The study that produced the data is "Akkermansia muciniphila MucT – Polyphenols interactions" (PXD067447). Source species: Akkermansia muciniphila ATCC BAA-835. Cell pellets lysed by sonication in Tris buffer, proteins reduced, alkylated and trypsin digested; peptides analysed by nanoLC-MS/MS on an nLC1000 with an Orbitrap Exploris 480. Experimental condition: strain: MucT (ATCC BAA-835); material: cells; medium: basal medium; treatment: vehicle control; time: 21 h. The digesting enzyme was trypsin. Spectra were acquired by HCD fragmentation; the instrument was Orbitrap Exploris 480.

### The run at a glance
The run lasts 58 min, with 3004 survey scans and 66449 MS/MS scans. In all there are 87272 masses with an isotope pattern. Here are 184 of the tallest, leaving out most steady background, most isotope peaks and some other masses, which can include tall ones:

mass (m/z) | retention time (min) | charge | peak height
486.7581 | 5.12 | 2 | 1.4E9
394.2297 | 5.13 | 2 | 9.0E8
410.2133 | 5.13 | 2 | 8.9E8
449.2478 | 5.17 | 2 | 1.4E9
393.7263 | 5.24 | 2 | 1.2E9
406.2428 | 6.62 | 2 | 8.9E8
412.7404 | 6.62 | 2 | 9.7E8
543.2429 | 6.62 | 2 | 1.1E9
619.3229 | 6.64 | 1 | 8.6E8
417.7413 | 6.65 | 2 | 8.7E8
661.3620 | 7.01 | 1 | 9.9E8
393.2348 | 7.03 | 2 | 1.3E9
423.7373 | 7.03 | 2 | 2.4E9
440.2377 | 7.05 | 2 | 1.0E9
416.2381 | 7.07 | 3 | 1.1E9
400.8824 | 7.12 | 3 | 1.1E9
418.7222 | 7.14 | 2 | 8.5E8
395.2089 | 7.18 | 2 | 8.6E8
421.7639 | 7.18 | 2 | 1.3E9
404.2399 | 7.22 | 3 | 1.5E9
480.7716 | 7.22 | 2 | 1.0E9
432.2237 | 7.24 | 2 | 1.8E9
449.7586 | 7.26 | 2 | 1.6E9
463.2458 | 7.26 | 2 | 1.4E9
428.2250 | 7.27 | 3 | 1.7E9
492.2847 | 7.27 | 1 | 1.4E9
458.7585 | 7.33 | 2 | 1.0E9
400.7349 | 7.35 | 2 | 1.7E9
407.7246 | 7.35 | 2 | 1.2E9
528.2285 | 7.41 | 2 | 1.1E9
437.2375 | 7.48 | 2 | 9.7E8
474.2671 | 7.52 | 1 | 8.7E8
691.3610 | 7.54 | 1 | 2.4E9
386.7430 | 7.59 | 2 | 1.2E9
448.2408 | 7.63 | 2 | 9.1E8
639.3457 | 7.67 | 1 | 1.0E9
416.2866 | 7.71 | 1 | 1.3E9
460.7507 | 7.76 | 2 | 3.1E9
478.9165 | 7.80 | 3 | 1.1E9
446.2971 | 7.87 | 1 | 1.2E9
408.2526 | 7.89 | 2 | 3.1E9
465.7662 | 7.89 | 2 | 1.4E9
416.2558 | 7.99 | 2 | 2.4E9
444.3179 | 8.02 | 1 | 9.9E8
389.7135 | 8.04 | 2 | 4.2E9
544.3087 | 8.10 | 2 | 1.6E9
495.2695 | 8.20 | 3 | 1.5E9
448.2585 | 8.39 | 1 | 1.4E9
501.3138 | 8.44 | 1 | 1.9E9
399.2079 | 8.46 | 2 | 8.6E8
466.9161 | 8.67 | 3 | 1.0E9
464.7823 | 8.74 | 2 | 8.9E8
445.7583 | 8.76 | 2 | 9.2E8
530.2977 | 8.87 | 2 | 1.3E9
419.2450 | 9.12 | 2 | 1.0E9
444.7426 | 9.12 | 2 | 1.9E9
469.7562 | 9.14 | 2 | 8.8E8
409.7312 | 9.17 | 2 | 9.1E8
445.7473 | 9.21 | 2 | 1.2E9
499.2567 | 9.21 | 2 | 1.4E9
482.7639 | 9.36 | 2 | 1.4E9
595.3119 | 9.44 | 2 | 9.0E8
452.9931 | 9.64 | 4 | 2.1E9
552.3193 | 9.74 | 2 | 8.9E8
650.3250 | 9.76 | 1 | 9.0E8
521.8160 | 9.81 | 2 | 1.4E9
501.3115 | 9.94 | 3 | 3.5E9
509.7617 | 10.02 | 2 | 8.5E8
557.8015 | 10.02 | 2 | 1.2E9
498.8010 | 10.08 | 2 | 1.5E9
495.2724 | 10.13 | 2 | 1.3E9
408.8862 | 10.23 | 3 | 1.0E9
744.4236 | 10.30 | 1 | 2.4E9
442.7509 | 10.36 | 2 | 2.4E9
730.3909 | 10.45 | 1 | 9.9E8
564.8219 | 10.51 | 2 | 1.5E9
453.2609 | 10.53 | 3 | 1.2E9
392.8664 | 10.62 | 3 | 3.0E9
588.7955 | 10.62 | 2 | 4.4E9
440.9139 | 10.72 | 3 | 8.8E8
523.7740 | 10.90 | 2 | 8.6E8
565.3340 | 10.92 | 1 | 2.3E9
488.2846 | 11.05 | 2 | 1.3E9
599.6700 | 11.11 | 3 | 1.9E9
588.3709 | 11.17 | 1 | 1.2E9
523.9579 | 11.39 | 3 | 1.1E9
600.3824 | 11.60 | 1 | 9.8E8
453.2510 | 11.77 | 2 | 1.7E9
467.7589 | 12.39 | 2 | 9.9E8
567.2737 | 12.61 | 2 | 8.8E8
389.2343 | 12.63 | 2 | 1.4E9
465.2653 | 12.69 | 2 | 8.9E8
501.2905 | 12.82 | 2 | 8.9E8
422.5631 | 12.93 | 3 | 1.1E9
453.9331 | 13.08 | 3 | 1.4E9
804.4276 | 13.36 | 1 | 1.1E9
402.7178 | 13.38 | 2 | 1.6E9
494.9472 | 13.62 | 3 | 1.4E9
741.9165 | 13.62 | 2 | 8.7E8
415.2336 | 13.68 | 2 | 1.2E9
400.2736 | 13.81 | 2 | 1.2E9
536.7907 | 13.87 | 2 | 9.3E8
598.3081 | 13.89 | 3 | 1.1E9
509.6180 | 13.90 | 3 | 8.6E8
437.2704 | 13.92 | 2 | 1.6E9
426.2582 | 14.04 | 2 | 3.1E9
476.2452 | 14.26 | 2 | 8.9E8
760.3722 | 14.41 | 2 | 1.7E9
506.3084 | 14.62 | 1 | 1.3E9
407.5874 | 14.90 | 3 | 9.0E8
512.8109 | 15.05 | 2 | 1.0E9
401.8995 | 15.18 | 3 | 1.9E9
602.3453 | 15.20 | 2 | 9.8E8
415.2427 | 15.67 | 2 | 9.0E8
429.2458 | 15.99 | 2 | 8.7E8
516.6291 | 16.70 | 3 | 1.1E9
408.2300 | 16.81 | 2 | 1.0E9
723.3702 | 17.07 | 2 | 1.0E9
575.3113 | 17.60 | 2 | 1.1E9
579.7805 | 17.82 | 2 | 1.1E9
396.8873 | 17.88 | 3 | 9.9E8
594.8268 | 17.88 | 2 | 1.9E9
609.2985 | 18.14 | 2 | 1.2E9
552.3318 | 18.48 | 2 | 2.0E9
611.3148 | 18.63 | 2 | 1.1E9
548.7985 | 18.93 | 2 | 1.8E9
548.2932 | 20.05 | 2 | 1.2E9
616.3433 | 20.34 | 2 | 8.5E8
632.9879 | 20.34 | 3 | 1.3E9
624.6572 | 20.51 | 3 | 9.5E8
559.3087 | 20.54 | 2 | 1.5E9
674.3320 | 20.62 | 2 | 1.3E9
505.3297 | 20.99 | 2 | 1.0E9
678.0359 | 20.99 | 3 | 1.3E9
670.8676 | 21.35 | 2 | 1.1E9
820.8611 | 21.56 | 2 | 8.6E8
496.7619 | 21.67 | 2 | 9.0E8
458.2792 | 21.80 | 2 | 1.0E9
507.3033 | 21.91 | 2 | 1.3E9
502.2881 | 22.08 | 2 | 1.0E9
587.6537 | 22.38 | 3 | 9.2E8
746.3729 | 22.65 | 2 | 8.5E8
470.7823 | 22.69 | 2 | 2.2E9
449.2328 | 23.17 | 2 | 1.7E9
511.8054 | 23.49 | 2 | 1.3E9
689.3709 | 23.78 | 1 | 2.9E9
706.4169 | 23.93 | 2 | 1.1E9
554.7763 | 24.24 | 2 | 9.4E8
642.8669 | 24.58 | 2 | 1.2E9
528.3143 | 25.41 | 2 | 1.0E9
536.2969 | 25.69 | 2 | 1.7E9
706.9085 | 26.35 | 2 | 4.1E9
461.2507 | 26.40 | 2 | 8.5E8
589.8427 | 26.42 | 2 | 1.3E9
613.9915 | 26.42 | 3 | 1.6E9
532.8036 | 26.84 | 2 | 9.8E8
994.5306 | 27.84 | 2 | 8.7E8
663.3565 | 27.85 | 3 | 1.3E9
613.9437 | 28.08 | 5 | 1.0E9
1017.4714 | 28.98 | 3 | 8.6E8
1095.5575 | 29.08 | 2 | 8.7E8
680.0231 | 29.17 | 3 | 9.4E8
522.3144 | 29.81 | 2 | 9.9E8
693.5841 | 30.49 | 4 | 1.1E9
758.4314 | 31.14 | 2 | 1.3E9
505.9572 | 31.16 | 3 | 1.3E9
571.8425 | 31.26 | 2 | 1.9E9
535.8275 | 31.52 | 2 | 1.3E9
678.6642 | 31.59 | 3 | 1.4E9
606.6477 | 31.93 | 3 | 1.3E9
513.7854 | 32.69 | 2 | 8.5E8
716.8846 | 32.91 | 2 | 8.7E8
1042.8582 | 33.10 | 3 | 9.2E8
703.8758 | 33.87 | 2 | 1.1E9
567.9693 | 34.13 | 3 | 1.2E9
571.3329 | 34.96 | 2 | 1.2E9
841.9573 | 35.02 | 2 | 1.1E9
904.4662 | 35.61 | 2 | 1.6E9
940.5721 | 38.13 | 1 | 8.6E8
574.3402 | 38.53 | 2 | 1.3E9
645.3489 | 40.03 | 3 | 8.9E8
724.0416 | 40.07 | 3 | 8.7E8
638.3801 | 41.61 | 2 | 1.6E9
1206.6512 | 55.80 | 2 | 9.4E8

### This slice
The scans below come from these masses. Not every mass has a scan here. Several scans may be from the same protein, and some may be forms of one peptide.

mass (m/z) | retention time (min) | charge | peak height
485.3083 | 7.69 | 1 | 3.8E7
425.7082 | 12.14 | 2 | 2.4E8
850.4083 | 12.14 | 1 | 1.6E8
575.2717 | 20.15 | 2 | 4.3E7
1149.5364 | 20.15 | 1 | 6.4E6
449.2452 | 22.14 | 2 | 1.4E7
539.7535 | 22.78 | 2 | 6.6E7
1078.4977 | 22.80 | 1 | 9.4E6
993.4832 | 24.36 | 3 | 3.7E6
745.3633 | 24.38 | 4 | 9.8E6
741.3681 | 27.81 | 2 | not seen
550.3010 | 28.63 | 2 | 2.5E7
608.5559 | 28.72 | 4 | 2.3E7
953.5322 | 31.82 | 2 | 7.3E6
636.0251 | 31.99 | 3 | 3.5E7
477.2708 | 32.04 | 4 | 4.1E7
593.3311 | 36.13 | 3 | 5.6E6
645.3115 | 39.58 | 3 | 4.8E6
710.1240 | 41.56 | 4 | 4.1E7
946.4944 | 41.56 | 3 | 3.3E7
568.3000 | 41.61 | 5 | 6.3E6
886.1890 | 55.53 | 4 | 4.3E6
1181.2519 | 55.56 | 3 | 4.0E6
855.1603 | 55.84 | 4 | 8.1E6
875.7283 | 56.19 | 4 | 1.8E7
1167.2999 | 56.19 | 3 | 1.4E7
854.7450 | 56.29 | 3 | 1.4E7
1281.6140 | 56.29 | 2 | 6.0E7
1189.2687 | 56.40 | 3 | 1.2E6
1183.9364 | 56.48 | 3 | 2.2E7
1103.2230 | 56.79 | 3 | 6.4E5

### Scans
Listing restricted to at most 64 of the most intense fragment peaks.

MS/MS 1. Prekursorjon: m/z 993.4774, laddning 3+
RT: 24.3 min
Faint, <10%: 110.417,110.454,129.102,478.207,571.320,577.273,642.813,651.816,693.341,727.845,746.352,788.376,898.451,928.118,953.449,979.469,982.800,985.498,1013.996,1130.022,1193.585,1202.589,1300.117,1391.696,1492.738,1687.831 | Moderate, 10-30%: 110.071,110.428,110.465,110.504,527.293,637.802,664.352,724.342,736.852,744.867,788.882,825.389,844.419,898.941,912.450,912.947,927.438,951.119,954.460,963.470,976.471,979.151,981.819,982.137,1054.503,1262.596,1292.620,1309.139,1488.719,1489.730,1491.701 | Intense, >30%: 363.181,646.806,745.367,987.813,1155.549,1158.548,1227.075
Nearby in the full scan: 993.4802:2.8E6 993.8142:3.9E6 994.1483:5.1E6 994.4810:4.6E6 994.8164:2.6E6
Candidate sequences:
#1 KAGAQAHGTICYTTSPVHTTQTFVDMGR [0.99]
From: Methylmalonyl-CoA carboxytransferase (Amuc_2034, B2UP73)
Peak annotations: 110.071 [imm H], 363.181 [y3], 478.207 [y4], 527.293 [b6], 577.273 [y5], 637.802 [y11-H2O++], 642.813 [b13-H2O++], 646.806 [y11++], 651.816 [b13++], 664.352 [b7], 693.341 [b14-H2O++], 724.342 [y6], 736.852 [b15-H2O++], 744.867 [y13++], 745.367 [y13++ iso1], 788.376 [y14++], 788.882 [y14++ iso1], 825.389 [y7], 912.450 [b18++], 912.947 [b18++ iso1], 953.449 [y8], 954.460 [b19-NH3++], 987.813 [precursor-NH3+++], 1054.503 [y9], 1155.549 [y10], 1292.620 [y11], 1300.117 [b25-NH3++], 1488.719 [y13], 1489.730 [y13 iso1]

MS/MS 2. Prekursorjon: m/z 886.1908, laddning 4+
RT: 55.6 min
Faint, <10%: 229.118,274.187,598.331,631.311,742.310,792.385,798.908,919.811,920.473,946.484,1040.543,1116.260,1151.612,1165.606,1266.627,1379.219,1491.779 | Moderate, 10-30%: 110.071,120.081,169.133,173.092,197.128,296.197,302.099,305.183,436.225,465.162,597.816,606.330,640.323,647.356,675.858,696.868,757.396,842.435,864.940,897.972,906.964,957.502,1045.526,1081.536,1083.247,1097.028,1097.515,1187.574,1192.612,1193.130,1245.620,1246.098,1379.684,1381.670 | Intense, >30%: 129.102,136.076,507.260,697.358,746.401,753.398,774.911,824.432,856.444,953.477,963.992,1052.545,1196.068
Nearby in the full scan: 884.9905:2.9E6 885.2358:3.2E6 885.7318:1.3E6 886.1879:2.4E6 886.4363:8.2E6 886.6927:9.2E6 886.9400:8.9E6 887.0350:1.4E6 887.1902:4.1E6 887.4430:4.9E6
Candidate sequences:
#1 TPHMMLLRGQNIVGYTNYADDVVEAFVAMSAK [0.99]
From: Methylmalonyl-CoA carboxytransferase (Amuc_2034, B2UP73)
Peak annotations: 110.071 [imm H], 120.081 [imm F], 129.102 [y1-H2O], 136.076 [imm Y], 229.118 [VE internal], 302.099 [ADD internal], 305.183 [y3], 436.225 [y4], 465.162 [YADD internal], 507.260 [y5], 606.330 [y6], 631.311 [b11-H2O++], 640.323 [b11++], 696.868 [b12++], 697.358 [b18+++], 746.401 [b13++], 753.398 [y7], 774.911 [b14++], 856.444 [b15++], 897.972 [b16-H2O++], 906.964 [b16++], 953.477 [y9], 963.992 [b17++], 1045.526 [b18++], 1052.545 [y10], 1151.612 [y11], 1165.606 [b10], 1196.068 [b21++], 1266.627 [y12], 1381.670 [y13], 1491.779 [b13]

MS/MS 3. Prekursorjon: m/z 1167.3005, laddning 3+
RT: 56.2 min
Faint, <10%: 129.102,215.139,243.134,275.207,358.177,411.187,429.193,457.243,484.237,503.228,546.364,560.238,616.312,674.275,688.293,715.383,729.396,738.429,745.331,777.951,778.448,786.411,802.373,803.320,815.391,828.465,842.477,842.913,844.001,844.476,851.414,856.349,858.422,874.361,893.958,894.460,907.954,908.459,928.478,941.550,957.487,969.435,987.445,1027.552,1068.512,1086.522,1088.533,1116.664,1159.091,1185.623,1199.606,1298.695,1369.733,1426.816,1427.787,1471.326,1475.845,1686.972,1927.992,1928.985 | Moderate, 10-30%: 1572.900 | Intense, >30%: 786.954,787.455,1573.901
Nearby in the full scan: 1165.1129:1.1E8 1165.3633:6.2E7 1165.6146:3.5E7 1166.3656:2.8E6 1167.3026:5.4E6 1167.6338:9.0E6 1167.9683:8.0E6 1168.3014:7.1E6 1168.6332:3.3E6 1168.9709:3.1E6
Candidate sequences:
#1 ELADMGADAIVIKDMAGLIPPYVTQELVSALKK [0.90]
#2 ELADMGADAIVIKDMAGLIPPYVTNELVTALKK [0.05]
More than one peptide fits the precursor and some of the fragments.
From: Methylmalonyl-CoA carboxytransferase (Amuc_2034, B2UP73)
Peak annotations (best match): 129.102 [y1-H2O], 215.139 [a2], 243.134 [b2], 275.207 [y2], 358.177 [PPY internal], 411.187 [b4-H2O], 457.243 [PPYV internal], 546.364 [y5], 560.238 [b5], 688.293 [b7], 738.429 [y13++], 777.951 [y14-H2O++], 778.448 [y14-NH3++], 786.954 [y14++], 787.455 [y14++ iso1], 803.320 [b8], 851.414 [b17++], 856.349 [b9-H2O], 874.361 [b9], 907.954 [b18++], 908.459 [b18++ iso1], 969.435 [b10-H2O], 987.445 [b10], 1068.512 [b11-H2O], 1086.522 [b11], 1116.664 [y10], 1199.606 [b12], 1475.845 [y13], 1572.900 [y14], 1573.901 [y14 iso1], 1927.992 [b19], 1928.985 [b19 iso1]

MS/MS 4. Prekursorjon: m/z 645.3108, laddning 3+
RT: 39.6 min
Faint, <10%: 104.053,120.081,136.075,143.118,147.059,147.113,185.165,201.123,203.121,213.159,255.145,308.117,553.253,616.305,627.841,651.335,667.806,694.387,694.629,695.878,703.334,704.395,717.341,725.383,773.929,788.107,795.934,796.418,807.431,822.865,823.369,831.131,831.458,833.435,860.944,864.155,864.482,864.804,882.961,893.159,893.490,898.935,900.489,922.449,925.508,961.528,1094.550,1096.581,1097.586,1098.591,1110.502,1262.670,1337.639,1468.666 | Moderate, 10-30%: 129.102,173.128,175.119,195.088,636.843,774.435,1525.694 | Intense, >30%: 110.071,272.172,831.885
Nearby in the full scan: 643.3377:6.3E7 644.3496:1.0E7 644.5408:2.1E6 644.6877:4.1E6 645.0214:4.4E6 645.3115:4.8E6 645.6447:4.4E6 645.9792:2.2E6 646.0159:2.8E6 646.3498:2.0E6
Candidate sequences:
#1 HGMNIFRIFDCVNDPR [0.99]
From: Methylmalonyl-CoA carboxytransferase (Amuc_2034, B2UP73)
Peak annotations: 104.053 [imm M], 110.071 [imm H], 120.081 [imm F], 175.119 [y1], 195.088 [b2], 255.145 [y2-NH3], 272.172 [y2], 308.117 [b3-H2O], 553.253 [b5], 616.305 [b10++], 667.806 [b11++], 717.341 [b12++], 822.865 [b14-H2O++], 823.369 [b14-NH3++], 831.885 [b14++], 898.935 [y15++]

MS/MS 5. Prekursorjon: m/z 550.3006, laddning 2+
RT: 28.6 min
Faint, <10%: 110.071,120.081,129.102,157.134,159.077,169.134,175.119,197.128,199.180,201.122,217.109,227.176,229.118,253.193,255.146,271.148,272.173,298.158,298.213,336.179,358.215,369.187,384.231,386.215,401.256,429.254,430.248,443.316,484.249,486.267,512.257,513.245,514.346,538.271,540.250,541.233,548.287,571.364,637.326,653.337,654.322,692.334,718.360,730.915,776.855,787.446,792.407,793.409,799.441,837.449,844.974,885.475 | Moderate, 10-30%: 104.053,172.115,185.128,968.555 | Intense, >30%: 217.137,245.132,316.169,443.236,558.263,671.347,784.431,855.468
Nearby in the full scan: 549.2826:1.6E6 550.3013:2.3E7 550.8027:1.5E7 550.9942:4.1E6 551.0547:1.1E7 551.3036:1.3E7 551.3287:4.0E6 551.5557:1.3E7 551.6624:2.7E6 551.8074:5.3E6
Candidate sequences:
#1 MLALLN(deam)GNPR [0.99]
From: Methylmalonyl-CoA carboxytransferase (Amuc_2034, B2UP73)
Peak annotations: 104.053 [imm M], 157.134 [LA-CO internal], 175.119 [y1], 185.128 [LA internal], 199.180 [LL-CO internal], 201.122 [LN(deam)-CO internal], 217.137 [a2], 227.176 [LL internal], 229.118 [LN(deam) internal], 245.132 [b2], 255.146 [y2-NH3], 272.173 [y2], 298.158 [b3-H2O], 298.213 [LAL internal], 316.169 [b3], 336.179 [y6++], 369.187 [y3-NH3], 386.215 [y3], 401.256 [a4], 429.254 [b4], 443.236 [y4], 541.233 [y5-NH3], 558.263 [y5], 654.322 [y6-NH3], 671.347 [y6], 784.431 [y7], 855.468 [y8], 968.555 [y9]

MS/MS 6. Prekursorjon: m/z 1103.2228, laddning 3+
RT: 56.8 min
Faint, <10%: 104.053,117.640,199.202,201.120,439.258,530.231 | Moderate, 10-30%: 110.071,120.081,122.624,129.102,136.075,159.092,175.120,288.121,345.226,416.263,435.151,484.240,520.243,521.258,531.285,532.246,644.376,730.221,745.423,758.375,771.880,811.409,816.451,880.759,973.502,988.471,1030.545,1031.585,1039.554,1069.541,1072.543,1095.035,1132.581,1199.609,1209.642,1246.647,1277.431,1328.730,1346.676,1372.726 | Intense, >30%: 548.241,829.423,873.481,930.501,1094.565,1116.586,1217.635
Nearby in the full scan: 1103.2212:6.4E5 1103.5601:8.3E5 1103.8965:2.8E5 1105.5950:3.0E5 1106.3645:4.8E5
Candidate sequences:
#1 TADM(ox)LPIAPILDSMGFSALETWGGATIDAGLR picked at isotope +1 [0.99]
From: Methylmalonyl-CoA carboxytransferase (Amuc_2034, B2UP73)
Peak annotations: 104.053 [imm M], 120.081 [imm F], 159.092 [imm W], 175.120 [y1], 288.121 [b3], 345.226 [y3], 416.263 [y4], 435.151 [b4], 439.258 [PILD internal], 484.240 [b5-CH4SO], 520.243 [a5], 530.231 [b5-H2O], 531.285 [y5], 548.241 [b5], 644.376 [y6], 745.423 [y7], 758.375 [b7], 811.409 [b8-H2O], 816.451 [y8], 829.423 [b8], 873.481 [y9], 930.501 [y10], 1039.554 [b10], 1116.586 [y11], 1199.609 [y12-H2O], 1217.635 [y12], 1346.676 [y13]

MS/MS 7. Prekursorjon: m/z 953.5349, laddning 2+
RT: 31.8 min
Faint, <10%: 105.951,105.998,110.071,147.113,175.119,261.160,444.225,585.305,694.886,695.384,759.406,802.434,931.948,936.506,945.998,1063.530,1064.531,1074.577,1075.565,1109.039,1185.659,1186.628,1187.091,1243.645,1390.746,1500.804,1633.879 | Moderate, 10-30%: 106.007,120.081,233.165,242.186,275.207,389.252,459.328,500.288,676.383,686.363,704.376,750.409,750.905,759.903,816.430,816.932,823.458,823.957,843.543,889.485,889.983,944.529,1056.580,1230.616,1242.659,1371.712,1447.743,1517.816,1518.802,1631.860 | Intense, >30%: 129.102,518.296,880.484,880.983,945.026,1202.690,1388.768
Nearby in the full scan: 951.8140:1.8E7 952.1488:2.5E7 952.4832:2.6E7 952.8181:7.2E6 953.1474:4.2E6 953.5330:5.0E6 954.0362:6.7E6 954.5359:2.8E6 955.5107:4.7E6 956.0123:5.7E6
Candidate sequences:
#1 FLKEWPFDRLDALKK [0.99]
From: Methylmalonyl-CoA carboxytransferase (Amuc_2034, B2UP73)
Peak annotations: 120.081 [imm F], 129.102 [y1-H2O], 147.113 [y1], 233.165 [a2], 242.186 [LK internal], 261.160 [b2], 275.207 [y2], 389.252 [b3], 444.225 [KEW internal], 459.328 [y4], 500.288 [b4-H2O], 518.296 [b4], 676.383 [a5], 686.363 [b5-H2O], 694.886 [y11++], 695.384 [y11++ iso1], 704.376 [b5], 750.409 [y12-H2O++], 750.905 [y12-NH3++], 759.406 [y12++], 759.903 [y12++ iso1], 816.430 [b13++], 816.932 [b13++ iso1], 823.458 [y13++], 823.957 [y13++ iso1], 843.543 [y7], 880.484 [b14++], 880.983 [b14++ iso1], 944.529 [precursor-H2O++], 945.026 [precursor-NH3++], 1063.530 [b8], 1064.531 [b8 iso1], 1185.659 [y10-NH3], 1202.690 [y10], 1388.768 [y11], 1447.743 [b11], 1500.804 [y12-NH3], 1517.816 [y12], 1631.860 [b13]

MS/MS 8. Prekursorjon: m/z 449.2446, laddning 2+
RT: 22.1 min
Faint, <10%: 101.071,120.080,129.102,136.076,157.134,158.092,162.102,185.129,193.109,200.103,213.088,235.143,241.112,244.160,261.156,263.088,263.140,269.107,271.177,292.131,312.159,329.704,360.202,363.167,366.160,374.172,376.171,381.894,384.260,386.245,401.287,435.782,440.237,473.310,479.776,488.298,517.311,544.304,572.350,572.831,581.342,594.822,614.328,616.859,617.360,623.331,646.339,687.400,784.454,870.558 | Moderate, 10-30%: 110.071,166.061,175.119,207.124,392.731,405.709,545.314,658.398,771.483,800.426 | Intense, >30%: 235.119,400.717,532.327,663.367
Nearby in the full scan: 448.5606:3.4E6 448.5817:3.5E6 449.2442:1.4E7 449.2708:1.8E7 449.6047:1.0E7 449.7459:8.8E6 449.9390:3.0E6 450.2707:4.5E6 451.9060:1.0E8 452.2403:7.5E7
Candidate sequences:
#1 PHMMLLR [0.98]
From: Methylmalonyl-CoA carboxytransferase (Amuc_2034, B2UP73)
Peak annotations: 110.071 [imm H], 158.092 [y1-NH3], 175.119 [y1], 207.124 [a2], 235.119 [b2], 241.112 [HM-CO internal], 263.088 [MM internal], 269.107 [HM internal], 271.177 [y2-NH3], 366.160 [b3], 376.171 [MML internal], 384.260 [y3-NH3], 400.717 [y6++], 401.287 [y3], 440.237 [precursor-H2O++], 532.327 [y4], 646.339 [y5-NH3], 663.367 [y5], 800.426 [y6]

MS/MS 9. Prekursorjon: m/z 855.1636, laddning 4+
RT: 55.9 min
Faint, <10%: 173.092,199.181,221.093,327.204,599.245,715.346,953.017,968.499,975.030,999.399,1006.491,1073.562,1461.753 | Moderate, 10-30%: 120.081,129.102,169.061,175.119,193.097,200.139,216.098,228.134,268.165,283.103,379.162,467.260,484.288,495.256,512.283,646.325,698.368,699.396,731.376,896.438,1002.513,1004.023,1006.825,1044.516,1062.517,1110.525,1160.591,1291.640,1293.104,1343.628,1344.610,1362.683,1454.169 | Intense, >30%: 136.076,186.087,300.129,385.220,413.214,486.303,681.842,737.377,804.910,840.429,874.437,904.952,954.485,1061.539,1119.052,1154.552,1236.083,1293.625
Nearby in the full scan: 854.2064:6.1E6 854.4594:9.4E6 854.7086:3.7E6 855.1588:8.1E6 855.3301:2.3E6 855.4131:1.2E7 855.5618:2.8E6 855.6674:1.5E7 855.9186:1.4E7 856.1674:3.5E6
Candidate sequences:
#1 GQNIVGYTNYADDVVEAFVAMSAKHGMNIFR [0.99]
From: Methylmalonyl-CoA carboxytransferase (Amuc_2034, B2UP73)
Peak annotations: 120.081 [imm F], 136.076 [imm Y], 169.061 [b2-NH3], 175.119 [y1], 186.087 [b2], 193.097 [GY-CO internal], 200.139 [AK internal], 216.098 [TN internal], 221.093 [GY internal], 228.134 [NI internal], 283.103 [b3-NH3], 300.129 [b3], 327.204 [NIV internal], 379.162 [YTN internal], 385.220 [a4], 413.214 [b4], 484.288 [a5], 495.256 [b5-NH3], 512.283 [b5], 646.325 [y11++], 681.842 [y12++], 715.346 [b7-NH3], 731.376 [y13++], 737.377 [y6], 804.910 [y14++], 840.429 [y15++], 874.437 [y7], 896.438 [y16-NH3++], 904.952 [y16++], 954.485 [y17++], 1002.513 [y8], 1004.023 [y18++], 1061.539 [y19++], 1073.562 [y9], 1110.525 [b10], 1119.052 [y20++], 1154.552 [y21++], 1160.591 [y10], 1236.083 [y22++], 1291.640 [y11], 1293.104 [y23++], 1343.628 [y24++], 1362.683 [y12], 1461.753 [y13]

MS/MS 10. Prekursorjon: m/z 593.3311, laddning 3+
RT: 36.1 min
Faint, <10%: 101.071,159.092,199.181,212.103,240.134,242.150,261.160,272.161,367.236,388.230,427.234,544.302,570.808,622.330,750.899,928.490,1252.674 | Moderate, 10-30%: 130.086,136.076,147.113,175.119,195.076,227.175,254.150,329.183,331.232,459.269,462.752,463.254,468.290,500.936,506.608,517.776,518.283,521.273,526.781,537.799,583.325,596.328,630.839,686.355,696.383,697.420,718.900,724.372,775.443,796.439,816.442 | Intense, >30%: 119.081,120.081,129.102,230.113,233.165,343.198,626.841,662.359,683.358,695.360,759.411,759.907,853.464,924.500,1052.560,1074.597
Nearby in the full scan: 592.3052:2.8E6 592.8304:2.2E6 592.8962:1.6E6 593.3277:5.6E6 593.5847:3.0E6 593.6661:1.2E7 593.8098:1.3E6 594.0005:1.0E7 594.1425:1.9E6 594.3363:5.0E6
Against scan 7, this peptide measures about 128.08 Da lighter. Shared peaks include that scan's b2, b13++ and y1. Shifted by that mass, divided by the ion's charge: scan 7's y10 to 1074.597 (y9 here), y11++ to 630.839 (y10++ here), y12++ to 695.360 (y11++ here), y13++ to 759.411 (y12++ here).
Candidate sequences:
#1 FLKEWPFDRLDALK [0.90]
From: Methylmalonyl-CoA carboxytransferase (Amuc_2034, B2UP73)
Peak annotations: 120.081 [imm F], 129.102 [y1-H2O], 130.086 [y1-NH3], 147.113 [y1], 159.092 [imm W], 233.165 [a2], 261.160 [b2], 331.232 [y3], 506.608 [y12+++], 537.799 [y9++], 544.302 [y13+++], 622.330 [y10-NH3++], 630.839 [y10++], 686.355 [b5-H2O], 695.360 [y11++], 724.372 [b11++], 759.411 [y12++], 759.907 [y12++ iso1], 816.442 [b13++], 1074.597 [y9]

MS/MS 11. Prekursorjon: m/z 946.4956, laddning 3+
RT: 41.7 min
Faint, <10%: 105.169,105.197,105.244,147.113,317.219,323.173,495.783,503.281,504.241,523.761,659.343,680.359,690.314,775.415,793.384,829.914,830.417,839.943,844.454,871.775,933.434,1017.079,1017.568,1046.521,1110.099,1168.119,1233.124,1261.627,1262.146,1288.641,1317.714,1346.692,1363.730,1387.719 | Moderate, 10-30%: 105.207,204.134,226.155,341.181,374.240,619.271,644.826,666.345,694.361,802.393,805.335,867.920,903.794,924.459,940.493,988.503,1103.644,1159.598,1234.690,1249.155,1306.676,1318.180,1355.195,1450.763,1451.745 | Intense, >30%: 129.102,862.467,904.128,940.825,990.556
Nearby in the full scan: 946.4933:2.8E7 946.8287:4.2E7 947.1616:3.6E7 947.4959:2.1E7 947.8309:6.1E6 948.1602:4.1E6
Candidate sequences:
#1 KPDYDADKLIEVSEMLKPVYEGLGK [0.99]
From: Methylmalonyl-CoA carboxytransferase (Amuc_2034, B2UP73)
Peak annotations: 129.102 [y1-H2O], 147.113 [y1], 204.134 [y2], 226.155 [b2], 317.219 [y3], 323.173 [b3-H2O], 341.181 [b3], 374.240 [y4], 495.783 [y9++], 503.281 [y5], 504.241 [b4], 523.761 [b9++], 619.271 [b5], 644.826 [b11++], 659.343 [PVYEGL internal], 666.345 [y6], 690.314 [b6], 694.361 [b12++], 775.415 [y14++], 793.384 [b14-H2O++], 802.393 [b14++], 805.335 [b7], 839.943 [y15++], 844.454 [y8-H2O], 862.467 [y8], 867.920 [b15++], 903.794 [y24+++], 904.128 [y24+++ iso1], 924.459 [b16++], 933.434 [b8], 940.493 [precursor-H2O+++], 940.825 [precursor-NH3+++], 988.503 [b17++], 990.556 [y9], 1017.079 [y18++], 1046.521 [b9], 1103.644 [y10], 1110.099 [y20++], 1159.598 [b10], 1234.690 [y11], 1249.155 [y22++], 1288.641 [b11], 1306.676 [y23++], 1346.692 [y12-NH3], 1355.195 [y24++], 1363.730 [y12], 1387.719 [b12], 1450.763 [y13]

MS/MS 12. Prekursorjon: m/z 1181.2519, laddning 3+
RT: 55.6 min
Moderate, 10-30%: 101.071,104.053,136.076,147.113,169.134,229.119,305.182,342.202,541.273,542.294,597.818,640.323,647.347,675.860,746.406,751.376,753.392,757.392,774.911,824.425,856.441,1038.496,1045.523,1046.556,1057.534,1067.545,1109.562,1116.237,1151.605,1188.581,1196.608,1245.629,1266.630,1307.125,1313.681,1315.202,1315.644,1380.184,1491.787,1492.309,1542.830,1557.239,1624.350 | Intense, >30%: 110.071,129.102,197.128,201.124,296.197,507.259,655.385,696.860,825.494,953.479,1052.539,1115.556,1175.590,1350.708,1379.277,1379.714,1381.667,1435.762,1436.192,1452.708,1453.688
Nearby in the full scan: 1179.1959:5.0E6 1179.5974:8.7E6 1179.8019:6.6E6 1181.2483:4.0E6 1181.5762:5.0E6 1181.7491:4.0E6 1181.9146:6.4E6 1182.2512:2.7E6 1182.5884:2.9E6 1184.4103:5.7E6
Same neutral mass as scan 2, in a different charge state and at about the same time. Shared peaks include that scan's y3, y5, y7, y9, y10, y11, y12 and y13.
Candidate sequences:
#1 TPHMMLLRGQNIVGYTNYADDVVEAFVAMSAK [0.99]
From: Methylmalonyl-CoA carboxytransferase (Amuc_2034, B2UP73)
Peak annotations: 101.071 [imm Q], 104.053 [imm M], 110.071 [imm H], 129.102 [y1-H2O], 136.076 [imm Y], 147.113 [y1], 201.124 [y2-NH3], 305.182 [y3], 507.259 [y5], 640.323 [b11++], 696.860 [b12++], 746.406 [b13++], 753.392 [y7], 774.911 [b14++], 824.425 [b7], 856.441 [b15++], 953.479 [y9], 1045.523 [b18++], 1052.539 [y10], 1151.605 [y11], 1175.590 [precursor-NH3+++], 1266.630 [y12], 1381.667 [y13], 1452.708 [y14], 1491.787 [b13]

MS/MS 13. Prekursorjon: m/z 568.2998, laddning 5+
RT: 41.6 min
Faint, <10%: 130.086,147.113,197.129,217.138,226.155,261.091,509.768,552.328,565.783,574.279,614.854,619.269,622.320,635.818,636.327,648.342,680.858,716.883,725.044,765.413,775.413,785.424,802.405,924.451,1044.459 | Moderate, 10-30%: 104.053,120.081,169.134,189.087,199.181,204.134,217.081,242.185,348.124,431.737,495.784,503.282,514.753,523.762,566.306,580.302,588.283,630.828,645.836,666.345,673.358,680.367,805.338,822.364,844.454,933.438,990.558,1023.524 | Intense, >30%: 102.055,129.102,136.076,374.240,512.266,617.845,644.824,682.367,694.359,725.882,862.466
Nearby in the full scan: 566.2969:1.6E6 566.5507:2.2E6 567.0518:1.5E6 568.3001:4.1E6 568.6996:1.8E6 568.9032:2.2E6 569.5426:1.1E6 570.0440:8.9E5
The same neutral mass as scan 11, at another charge and at about the same time. The peaks in common include scan 11's y2, y4, y5, y6, y8, y9, y9++ and y14++.
Candidate sequences:
#1 KPDYDADKLIEVSEMLKPVYEGLGK [0.99]
From: Methylmalonyl-CoA carboxytransferase (Amuc_2034, B2UP73)
Peak annotations: 102.055 [imm E], 104.053 [imm M], 129.102 [y1-H2O], 130.086 [y1-NH3], 136.076 [imm Y], 147.113 [y1], 169.134 [PV-CO internal], 189.087 [SE-CO internal], 197.129 [PV internal], 204.134 [y2], 217.081 [SE internal], 226.155 [b2], 242.185 [KL internal], 261.091 [EM internal], 348.124 [SEM internal], 374.240 [y4], 431.737 [y8++], 495.784 [y9++], 503.282 [y5], 514.753 [b9-H2O++], 523.762 [b9++], 552.328 [y10++], 580.302 [b10++], 617.845 [y11++], 619.269 [b5], 635.818 [b11-H2O++], 644.824 [b11++], 666.345 [y6], 673.358 [y12-H2O++], 682.367 [y12++], 694.359 [b12++], 716.883 [y13-H2O++], 725.882 [y13++], 765.413 [y7], 775.413 [y14++], 805.338 [b7], 844.454 [y8-H2O], 862.466 [y8], 924.451 [b16++], 933.438 [b8], 990.558 [y9]

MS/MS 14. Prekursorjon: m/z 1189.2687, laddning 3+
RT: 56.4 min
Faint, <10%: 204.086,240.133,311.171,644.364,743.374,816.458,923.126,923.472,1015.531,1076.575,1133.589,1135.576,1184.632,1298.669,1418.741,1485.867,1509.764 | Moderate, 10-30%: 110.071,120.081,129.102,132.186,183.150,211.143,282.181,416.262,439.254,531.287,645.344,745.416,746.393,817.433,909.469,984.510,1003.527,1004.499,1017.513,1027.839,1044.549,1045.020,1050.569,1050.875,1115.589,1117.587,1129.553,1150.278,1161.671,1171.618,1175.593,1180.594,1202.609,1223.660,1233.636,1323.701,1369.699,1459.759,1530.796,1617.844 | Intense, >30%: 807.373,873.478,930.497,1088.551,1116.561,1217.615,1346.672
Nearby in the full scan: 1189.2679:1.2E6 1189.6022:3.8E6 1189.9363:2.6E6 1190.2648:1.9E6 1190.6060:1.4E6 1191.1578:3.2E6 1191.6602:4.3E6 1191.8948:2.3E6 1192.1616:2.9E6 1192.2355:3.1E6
Candidate sequences:
#1 MKTADM(ox)LPIAPILDSMGFSALETWGGATIDAGLR [0.65]
#2 M(ox)KTADMLPIAPILDSMGFSALETWGGATIDAGLR [0.35]
The doubt is over which residue is modified.
From: Methylmalonyl-CoA carboxytransferase (Amuc_2034, B2UP73)
Peak annotations (best match): 120.081 [imm F], 183.150 [LP-CO internal], 211.143 [LP internal], 282.181 [PIA internal], 416.262 [y4], 439.254 [PILD internal], 531.287 [y5], 644.364 [y6], 743.374 [b7-CH4SO], 745.416 [y7], 807.373 [b7], 816.458 [y8], 873.478 [y9], 930.497 [y10], 1017.513 [b9], 1045.020 [b20-H2O++], 1088.551 [b10], 1116.561 [y11], 1217.615 [y12], 1298.669 [b12], 1346.672 [y13], 1459.759 [y14], 1509.764 [b14-NH3], 1530.796 [y15], 1617.844 [y16]

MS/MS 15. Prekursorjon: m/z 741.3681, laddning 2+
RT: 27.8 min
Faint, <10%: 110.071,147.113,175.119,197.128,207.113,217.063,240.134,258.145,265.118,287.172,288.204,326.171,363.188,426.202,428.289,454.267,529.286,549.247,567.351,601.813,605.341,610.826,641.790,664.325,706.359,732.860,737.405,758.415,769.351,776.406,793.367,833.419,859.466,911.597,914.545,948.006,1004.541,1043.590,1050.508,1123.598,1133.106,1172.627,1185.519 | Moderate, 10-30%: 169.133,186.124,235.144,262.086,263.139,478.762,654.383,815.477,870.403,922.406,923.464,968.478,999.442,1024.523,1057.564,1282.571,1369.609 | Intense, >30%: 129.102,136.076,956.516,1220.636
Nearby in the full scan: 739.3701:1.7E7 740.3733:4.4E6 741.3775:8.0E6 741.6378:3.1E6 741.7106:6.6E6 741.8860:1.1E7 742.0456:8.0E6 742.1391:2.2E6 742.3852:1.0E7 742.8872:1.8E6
Candidate sequences:
#1 M(ox)NPVTFNC(pam)TVLR [0.70]
#2 other [0.30]
From: Methylmalonyl-CoA carboxytransferase (Amuc_2034, B2UP73), if the peptide is right
Peak annotations: 175.119 [y1], 262.086 [b2], 288.204 [y2], 601.813 [y10-H2O++], 610.826 [y10++], 732.860 [precursor-NH3++], 776.406 [y6], 923.464 [y7], 1024.523 [y8], 1123.598 [y9], 1220.636 [y10]

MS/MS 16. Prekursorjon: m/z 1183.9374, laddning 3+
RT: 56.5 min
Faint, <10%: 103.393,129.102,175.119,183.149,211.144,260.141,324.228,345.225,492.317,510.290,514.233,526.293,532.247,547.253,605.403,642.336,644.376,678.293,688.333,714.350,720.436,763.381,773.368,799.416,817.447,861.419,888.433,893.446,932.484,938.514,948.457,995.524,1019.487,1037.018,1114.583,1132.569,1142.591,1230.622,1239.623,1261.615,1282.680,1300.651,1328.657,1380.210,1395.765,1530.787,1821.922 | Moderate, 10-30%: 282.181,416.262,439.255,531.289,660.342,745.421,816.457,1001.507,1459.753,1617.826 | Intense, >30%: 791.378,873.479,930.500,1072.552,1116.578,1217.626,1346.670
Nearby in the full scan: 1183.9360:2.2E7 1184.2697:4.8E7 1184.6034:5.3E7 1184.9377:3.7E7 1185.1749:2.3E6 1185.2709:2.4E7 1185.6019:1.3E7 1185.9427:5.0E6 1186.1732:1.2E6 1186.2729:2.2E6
Candidate sequences:
#1 MKTADMLPIAPILDSMGFSALETWGGATIDAGLR [0.99]
From: Methylmalonyl-CoA carboxytransferase (Amuc_2034, B2UP73)
Peak annotations: 175.119 [y1], 183.149 [LP-CO internal], 211.144 [LP internal], 260.141 [b2], 282.181 [PIA internal], 324.228 [LPI internal], 345.225 [y3], 416.262 [y4], 439.255 [PILD internal], 492.317 [PIAPI internal], 531.289 [y5], 547.253 [b5], 605.403 [PIAPIL internal], 644.376 [y6], 678.293 [b6], 745.421 [y7], 763.381 [a7], 773.368 [b7-H2O], 791.378 [b7], 799.416 [b15++], 816.457 [y8], 873.479 [y9], 888.433 [b8], 893.446 [b17++], 930.500 [y10], 1001.507 [b9], 1037.018 [b20-H2O++], 1072.552 [b10], 1116.578 [y11], 1217.626 [y12], 1230.622 [y24-H2O++], 1239.623 [y24++], 1282.680 [b12], 1328.657 [y13-H2O], 1346.670 [y13], 1380.210 [y27++], 1395.765 [b13], 1459.753 [y14], 1530.787 [y15], 1617.826 [y16], 1821.922 [y18]

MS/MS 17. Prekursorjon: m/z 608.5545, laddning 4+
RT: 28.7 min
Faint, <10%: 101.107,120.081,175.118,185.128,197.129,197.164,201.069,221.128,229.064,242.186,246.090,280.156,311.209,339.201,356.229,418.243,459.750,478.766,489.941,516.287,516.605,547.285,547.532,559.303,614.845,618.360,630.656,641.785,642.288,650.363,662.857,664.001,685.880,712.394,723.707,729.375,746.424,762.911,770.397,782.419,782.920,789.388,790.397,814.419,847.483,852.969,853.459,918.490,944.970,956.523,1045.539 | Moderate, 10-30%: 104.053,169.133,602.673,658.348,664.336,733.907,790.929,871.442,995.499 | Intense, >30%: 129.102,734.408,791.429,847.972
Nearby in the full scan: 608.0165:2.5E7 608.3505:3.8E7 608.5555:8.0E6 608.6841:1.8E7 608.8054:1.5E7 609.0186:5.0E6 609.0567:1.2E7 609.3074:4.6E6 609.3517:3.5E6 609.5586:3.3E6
Candidate sequences:
#1 MNPVTFNCTVLRDGHQSLAATR [0.99]
From: Methylmalonyl-CoA carboxytransferase (Amuc_2034, B2UP73)
Peak annotations: 104.053 [imm M], 120.081 [imm F], 175.118 [y1], 229.064 [b2-NH3], 246.090 [b2], 418.243 [y4], 547.285 [y20++++], 547.532 [y20++++ iso1], 618.360 [y6], 662.857 [y12++], 664.001 [y18+++], 664.336 [y18+++ iso1], 712.394 [y13++], 729.375 [y20+++], 746.424 [y7], 762.911 [y14++], 814.419 [y15++], 871.442 [y16++], 944.970 [y17++], 995.499 [y18++]

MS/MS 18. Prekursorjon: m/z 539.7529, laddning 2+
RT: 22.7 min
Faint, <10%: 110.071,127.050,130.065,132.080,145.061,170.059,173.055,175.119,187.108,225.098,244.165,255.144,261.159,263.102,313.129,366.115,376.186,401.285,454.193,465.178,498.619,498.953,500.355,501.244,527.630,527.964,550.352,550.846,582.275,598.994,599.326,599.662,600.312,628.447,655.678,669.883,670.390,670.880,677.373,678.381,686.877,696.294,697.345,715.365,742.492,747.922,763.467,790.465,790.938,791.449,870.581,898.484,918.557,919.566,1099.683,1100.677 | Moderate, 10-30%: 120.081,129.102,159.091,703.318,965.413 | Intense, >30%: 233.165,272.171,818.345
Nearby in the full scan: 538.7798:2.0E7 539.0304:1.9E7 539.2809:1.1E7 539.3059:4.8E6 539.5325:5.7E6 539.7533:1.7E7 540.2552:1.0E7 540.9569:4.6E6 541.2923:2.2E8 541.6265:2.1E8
Candidate sequences:
#1 IFDCVNDPR [0.99]
From: Methylmalonyl-CoA carboxytransferase (Amuc_2034, B2UP73)
Peak annotations: 120.081 [imm F], 175.119 [y1], 233.165 [a2], 255.144 [y2-NH3], 261.159 [b2], 263.102 [FD internal], 272.171 [y2], 376.186 [b3], 465.178 [FDCV internal], 501.244 [y4], 600.312 [y5], 703.318 [y6], 818.345 [y7], 965.413 [y8]
Probable second peptide in the scan: DGWDVSHQEPMKNKVLLR (4+), giving 173.055 [b2], 401.285 [y3], 500.355 [y4], 628.447 [y5], 742.492 [y6]

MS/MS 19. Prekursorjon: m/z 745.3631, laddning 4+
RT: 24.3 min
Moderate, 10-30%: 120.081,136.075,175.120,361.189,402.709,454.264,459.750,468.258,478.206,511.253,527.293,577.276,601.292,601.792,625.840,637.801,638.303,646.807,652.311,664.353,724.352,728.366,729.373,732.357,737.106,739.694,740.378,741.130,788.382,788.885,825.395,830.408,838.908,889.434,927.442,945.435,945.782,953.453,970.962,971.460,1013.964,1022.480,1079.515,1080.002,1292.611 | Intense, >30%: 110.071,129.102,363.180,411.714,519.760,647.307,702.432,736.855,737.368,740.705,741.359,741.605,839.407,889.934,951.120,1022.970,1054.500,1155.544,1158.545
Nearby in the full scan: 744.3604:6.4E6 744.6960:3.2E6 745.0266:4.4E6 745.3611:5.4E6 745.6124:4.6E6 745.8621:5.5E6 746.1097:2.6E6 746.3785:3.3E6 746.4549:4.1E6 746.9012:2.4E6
Same neutral mass as scan 1, at another charge and at about the same time. The peaks in common include scan 1's y6, y7, y8, y9, y10, y11, y11++ and y14++.
Candidate sequences:
#1 KAGAQAHGTICYTTSPVHTTQTFVDMGR [0.99]
From: Methylmalonyl-CoA carboxytransferase (Amuc_2034, B2UP73)
Peak annotations: 110.071 [imm H], 120.081 [b3-H2O++], 136.075 [imm Y], 175.120 [y1], 361.189 [b8++], 363.180 [y3], 402.709 [b9-H2O++], 411.714 [b9++], 459.750 [b10-NH3++], 468.258 [b10++], 478.206 [y4], 511.253 [b11-NH3++], 519.760 [b11++], 527.293 [b6], 577.276 [y5], 601.292 [b12++], 601.792 [b12++ iso1], 637.801 [y11-H2O++], 638.303 [y11-H2O++ iso1], 646.807 [y11++], 647.307 [y11++ iso1], 664.353 [b7], 724.352 [y6], 736.855 [b15-H2O++], 788.382 [y14++], 788.885 [y14++ iso1], 825.395 [y7], 838.908 [y15++], 839.407 [y15++ iso1], 889.434 [y16++], 889.934 [y16++ iso1], 953.453 [y8], 970.962 [y17++], 971.460 [y17++ iso1], 1013.964 [y18-NH3++], 1022.480 [y18++], 1054.500 [y9], 1155.544 [y10], 1292.611 [y11]

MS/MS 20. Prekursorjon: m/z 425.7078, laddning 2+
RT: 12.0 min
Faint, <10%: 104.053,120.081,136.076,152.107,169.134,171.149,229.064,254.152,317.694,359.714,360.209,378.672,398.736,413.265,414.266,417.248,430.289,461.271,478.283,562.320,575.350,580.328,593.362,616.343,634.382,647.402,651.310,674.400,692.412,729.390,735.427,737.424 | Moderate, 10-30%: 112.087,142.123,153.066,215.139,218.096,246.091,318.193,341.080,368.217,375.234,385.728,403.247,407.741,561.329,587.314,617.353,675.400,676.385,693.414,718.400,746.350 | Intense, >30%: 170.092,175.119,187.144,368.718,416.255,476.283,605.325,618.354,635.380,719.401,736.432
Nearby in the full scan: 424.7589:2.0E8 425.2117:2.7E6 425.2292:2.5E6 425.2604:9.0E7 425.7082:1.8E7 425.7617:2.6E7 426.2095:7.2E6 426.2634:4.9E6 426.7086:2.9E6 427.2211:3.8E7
Candidate sequences:
#1 NMETSIR [0.99]
From: Methylmalonyl-CoA carboxytransferase (Amuc_2034, B2UP73)
Peak annotations: 104.053 [imm M], 112.087 [imm R-NH3], 175.119 [y1], 218.096 [a2], 229.064 [b2-NH3], 246.091 [b2], 375.234 [y3], 476.283 [y4], 587.314 [y5-H2O], 605.325 [y5]
Probable second peptide in the scan: LTGFVRR (2+), giving 215.139 [b2], 430.289 [y3], 634.382 [y5], 674.400 [b6], 735.427 [y6]

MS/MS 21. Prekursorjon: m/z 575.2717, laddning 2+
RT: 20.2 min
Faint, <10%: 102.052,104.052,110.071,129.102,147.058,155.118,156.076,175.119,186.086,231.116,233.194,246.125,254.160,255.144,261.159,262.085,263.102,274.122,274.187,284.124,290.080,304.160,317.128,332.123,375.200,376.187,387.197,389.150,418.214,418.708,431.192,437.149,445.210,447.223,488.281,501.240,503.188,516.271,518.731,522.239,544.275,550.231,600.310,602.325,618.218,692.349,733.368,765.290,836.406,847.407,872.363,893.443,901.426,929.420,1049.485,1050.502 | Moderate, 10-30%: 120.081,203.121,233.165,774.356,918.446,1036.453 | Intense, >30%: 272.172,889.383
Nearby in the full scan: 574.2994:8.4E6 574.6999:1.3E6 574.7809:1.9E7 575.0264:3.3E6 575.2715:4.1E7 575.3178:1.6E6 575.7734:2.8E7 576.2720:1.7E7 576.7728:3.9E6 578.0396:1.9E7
Compared with scan 18, the neutral mass is about 71.04 Da heavier. The peaks in common include that scan's b2, b3, y1, y2, y4 and y5. Shifted by that mass: that scan's y6 to 774.356, y7 to 889.383, y8 to 1036.453.
Candidate sequences:
#1 IFDC(pam)VNDPR [0.90]
From: Methylmalonyl-CoA carboxytransferase (Amuc_2034, B2UP73)
Peak annotations: 120.081 [imm F], 175.119 [y1], 233.165 [a2], 246.125 [C(pam)V-CO internal], 254.160 [y2-H2O], 255.144 [y2-NH3], 261.159 [b2], 262.085 [DC(pam)-CO internal], 263.102 [FD internal], 272.172 [y2], 274.122 [C(pam)V internal], 290.080 [DC(pam) internal], 376.187 [b3], 387.197 [y3], 389.150 [DC(pam)V internal], 437.149 [FDC(pam) internal], 501.240 [y4], 503.188 [DC(pam)VN internal], 518.731 [y8++], 522.239 [a4], 550.231 [b4], 600.310 [y5], 774.356 [y6], 872.363 [y7-NH3], 889.383 [y7], 1036.453 [y8]

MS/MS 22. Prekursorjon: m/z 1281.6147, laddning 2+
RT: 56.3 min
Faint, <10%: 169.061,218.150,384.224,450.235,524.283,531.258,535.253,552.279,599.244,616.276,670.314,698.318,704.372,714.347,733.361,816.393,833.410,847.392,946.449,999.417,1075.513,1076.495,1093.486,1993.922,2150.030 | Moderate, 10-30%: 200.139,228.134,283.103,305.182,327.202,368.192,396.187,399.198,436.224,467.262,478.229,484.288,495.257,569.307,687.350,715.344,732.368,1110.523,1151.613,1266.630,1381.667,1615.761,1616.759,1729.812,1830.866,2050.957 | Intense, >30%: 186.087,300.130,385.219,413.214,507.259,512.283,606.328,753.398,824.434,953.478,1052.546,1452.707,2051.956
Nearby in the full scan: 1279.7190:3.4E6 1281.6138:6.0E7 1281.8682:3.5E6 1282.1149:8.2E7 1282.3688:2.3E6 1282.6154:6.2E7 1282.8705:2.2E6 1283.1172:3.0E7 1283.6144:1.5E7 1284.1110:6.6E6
Against scan 9, this peptide measures about 855.41 Da lighter. The peaks in common include scan 9's b2, b3, b4, b5 and b10. Shifted by that mass: scan 9's y9 to 218.150 (y2 here), y10 to 305.182 (y3 here), y11 to 436.224 (y4 here), y13 to 606.328 (y6 here).
Candidate sequences:
#1 GQNIVGYTNYADDVVEAFVAMSAK [0.99]
From: Methylmalonyl-CoA carboxytransferase (Amuc_2034, B2UP73)
Peak annotations: 169.061 [b2-NH3], 186.087 [b2], 200.139 [y2-H2O], 218.150 [y2], 228.134 [NI internal], 283.103 [b3-NH3], 300.130 [b3], 305.182 [y3], 327.202 [NIV internal], 384.224 [NIVG internal], 385.219 [a4], 396.187 [b4-NH3], 413.214 [b4], 436.224 [y4], 484.288 [a5], 495.257 [b5-NH3], 507.259 [y5], 512.283 [b5], 552.279 [b6-NH3], 569.307 [b6], 606.328 [y6], 704.372 [a7], 715.344 [b7-NH3], 732.368 [b7], 753.398 [y7], 816.393 [b8-NH3], 824.434 [y8], 833.410 [b8], 953.478 [y9], 1052.546 [y10], 1075.513 [y20++], 1093.486 [b10-NH3], 1110.523 [b10], 1151.613 [y11], 1266.630 [y12], 1381.667 [y13], 1452.707 [y14], 1615.761 [y15], 1616.759 [y15 iso1], 1729.812 [y16], 1830.866 [y17], 1993.922 [y18], 2050.957 [y19], 2051.956 [y19 iso1], 2150.030 [y20]

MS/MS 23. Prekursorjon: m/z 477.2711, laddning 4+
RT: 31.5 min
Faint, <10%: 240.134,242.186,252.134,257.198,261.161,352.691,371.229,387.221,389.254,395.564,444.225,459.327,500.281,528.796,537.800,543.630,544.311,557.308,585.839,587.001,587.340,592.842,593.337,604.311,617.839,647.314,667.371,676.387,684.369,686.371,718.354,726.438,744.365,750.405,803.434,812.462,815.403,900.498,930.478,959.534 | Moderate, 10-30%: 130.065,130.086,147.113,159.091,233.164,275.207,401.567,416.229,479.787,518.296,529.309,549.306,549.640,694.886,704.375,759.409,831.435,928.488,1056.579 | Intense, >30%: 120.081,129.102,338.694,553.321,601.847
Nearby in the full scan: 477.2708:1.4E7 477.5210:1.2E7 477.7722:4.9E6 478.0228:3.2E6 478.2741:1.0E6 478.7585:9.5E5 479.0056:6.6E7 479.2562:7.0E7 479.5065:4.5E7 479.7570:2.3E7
Same neutral mass as scan 7, at another charge and at about the same time. The peaks in common include that scan's b3, b4, b5, y1, y2, y4, y11++ and y12++.
Candidate sequences:
#1 FLKEWPFDRLDALKK [0.99]
From: Methylmalonyl-CoA carboxytransferase (Amuc_2034, B2UP73)
Peak annotations: 120.081 [imm F], 129.102 [y1-H2O], 130.086 [y1-NH3], 147.113 [y1], 159.091 [imm W], 233.164 [a2], 242.186 [LK internal], 257.198 [y2-H2O], 261.161 [b2], 275.207 [y2], 352.691 [b5++], 371.229 [LKE internal], 389.254 [b3], 401.567 [y10+++], 444.225 [KEW internal], 459.327 [y4], 479.787 [y8++], 500.281 [b4-H2O], 518.296 [b4], 544.311 [y9-H2O++], 549.306 [y13+++], 549.640 [y13+++ iso1], 553.321 [y9++], 557.308 [LKEW internal], 587.001 [y14+++], 587.340 [y14+++ iso1], 592.842 [y10-H2O++], 593.337 [y10-NH3++], 601.847 [y10++], 686.371 [b5-H2O], 694.886 [y11++], 704.375 [b5], 744.365 [PFDRLD internal], 750.405 [y12-H2O++], 759.409 [y12++], 930.478 [b7-H2O]

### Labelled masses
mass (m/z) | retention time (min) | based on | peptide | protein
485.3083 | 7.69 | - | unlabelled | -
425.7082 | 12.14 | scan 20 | NMETSIR | Methylmalonyl-CoA carboxytransferase (B2UP73)
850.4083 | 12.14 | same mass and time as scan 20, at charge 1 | NMETSIR | Methylmalonyl-CoA carboxytransferase (B2UP73)
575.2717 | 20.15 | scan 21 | IFDC(pam)VNDPR | Methylmalonyl-CoA carboxytransferase (B2UP73)
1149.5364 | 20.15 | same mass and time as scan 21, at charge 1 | IFDC(pam)VNDPR | Methylmalonyl-CoA carboxytransferase (B2UP73)
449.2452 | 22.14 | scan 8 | PHMMLLR | Methylmalonyl-CoA carboxytransferase (B2UP73)
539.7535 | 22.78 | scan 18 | IFDCVNDPR | Methylmalonyl-CoA carboxytransferase (B2UP73)
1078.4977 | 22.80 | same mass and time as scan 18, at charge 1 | IFDCVNDPR | Methylmalonyl-CoA carboxytransferase (B2UP73)
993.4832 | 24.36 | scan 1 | KAGAQAHGTICYTTSPVHTTQTFVDMGR | Methylmalonyl-CoA carboxytransferase (B2UP73)
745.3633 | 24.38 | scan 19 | KAGAQAHGTICYTTSPVHTTQTFVDMGR | Methylmalonyl-CoA carboxytransferase (B2UP73)
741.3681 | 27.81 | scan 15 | M(ox)NPVTFNC(pam)TVLR (uncertain) | Methylmalonyl-CoA carboxytransferase (B2UP73), if the peptide is right
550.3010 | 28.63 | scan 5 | MLALLN(deam)GNPR | Methylmalonyl-CoA carboxytransferase (B2UP73)
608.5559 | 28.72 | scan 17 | MNPVTFNCTVLRDGHQSLAATR | Methylmalonyl-CoA carboxytransferase (B2UP73)
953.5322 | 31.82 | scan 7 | FLKEWPFDRLDALKK | Methylmalonyl-CoA carboxytransferase (B2UP73)
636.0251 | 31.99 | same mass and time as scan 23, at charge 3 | FLKEWPFDRLDALKK | Methylmalonyl-CoA carboxytransferase (B2UP73)
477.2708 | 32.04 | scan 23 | FLKEWPFDRLDALKK | Methylmalonyl-CoA carboxytransferase (B2UP73)
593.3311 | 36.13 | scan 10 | FLKEWPFDRLDALK | Methylmalonyl-CoA carboxytransferase (B2UP73)
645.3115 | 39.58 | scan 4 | HGMNIFRIFDCVNDPR | Methylmalonyl-CoA carboxytransferase (B2UP73)
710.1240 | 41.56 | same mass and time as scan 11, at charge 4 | KPDYDADKLIEVSEMLKPVYEGLGK | Methylmalonyl-CoA carboxytransferase (B2UP73)
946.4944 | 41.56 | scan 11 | KPDYDADKLIEVSEMLKPVYEGLGK | Methylmalonyl-CoA carboxytransferase (B2UP73)
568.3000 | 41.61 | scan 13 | KPDYDADKLIEVSEMLKPVYEGLGK | Methylmalonyl-CoA carboxytransferase (B2UP73)
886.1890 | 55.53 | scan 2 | TPHMMLLRGQNIVGYTNYADDVVEAFVAMSAK | Methylmalonyl-CoA carboxytransferase (B2UP73)
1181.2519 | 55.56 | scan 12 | TPHMMLLRGQNIVGYTNYADDVVEAFVAMSAK | Methylmalonyl-CoA carboxytransferase (B2UP73)
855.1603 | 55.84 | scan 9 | GQNIVGYTNYADDVVEAFVAMSAKHGMNIFR | Methylmalonyl-CoA carboxytransferase (B2UP73)
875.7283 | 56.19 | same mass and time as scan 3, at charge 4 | ELADMGADAIVIKDMAGLIPPYVTQELVSALKK | Methylmalonyl-CoA carboxytransferase (B2UP73)
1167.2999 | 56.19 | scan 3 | ELADMGADAIVIKDMAGLIPPYVTQELVSALKK | Methylmalonyl-CoA carboxytransferase (B2UP73)
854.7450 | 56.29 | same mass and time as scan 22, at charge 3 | GQNIVGYTNYADDVVEAFVAMSAK | Methylmalonyl-CoA carboxytransferase (B2UP73)
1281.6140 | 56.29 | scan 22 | GQNIVGYTNYADDVVEAFVAMSAK | Methylmalonyl-CoA carboxytransferase (B2UP73)
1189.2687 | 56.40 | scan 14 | MKTADM(ox)LPIAPILDSMGFSALETWGGATIDAGLR (site uncertain) | Methylmalonyl-CoA carboxytransferase (B2UP73)
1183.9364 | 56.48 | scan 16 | MKTADMLPIAPILDSMGFSALETWGGATIDAGLR | Methylmalonyl-CoA carboxytransferase (B2UP73)
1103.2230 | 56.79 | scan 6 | TADM(ox)LPIAPILDSMGFSALETWGGATIDAGLR picked at isotope +1 | Methylmalonyl-CoA carboxytransferase (B2UP73)

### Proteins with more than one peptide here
- Scans 1, 2, 3, 4, 5, 6, 7, 8, 9, 10, 11, 12, 13, 14, 16, 17, 18, 19, 20, 21, 22 and 23: 16 peptides of Methylmalonyl-CoA carboxytransferase (Amuc_2034, B2UP73). These scans cover residues 1-71, 76-130, 134-194 and 245-279 of its 507 residues. Scan 15 may belong here too.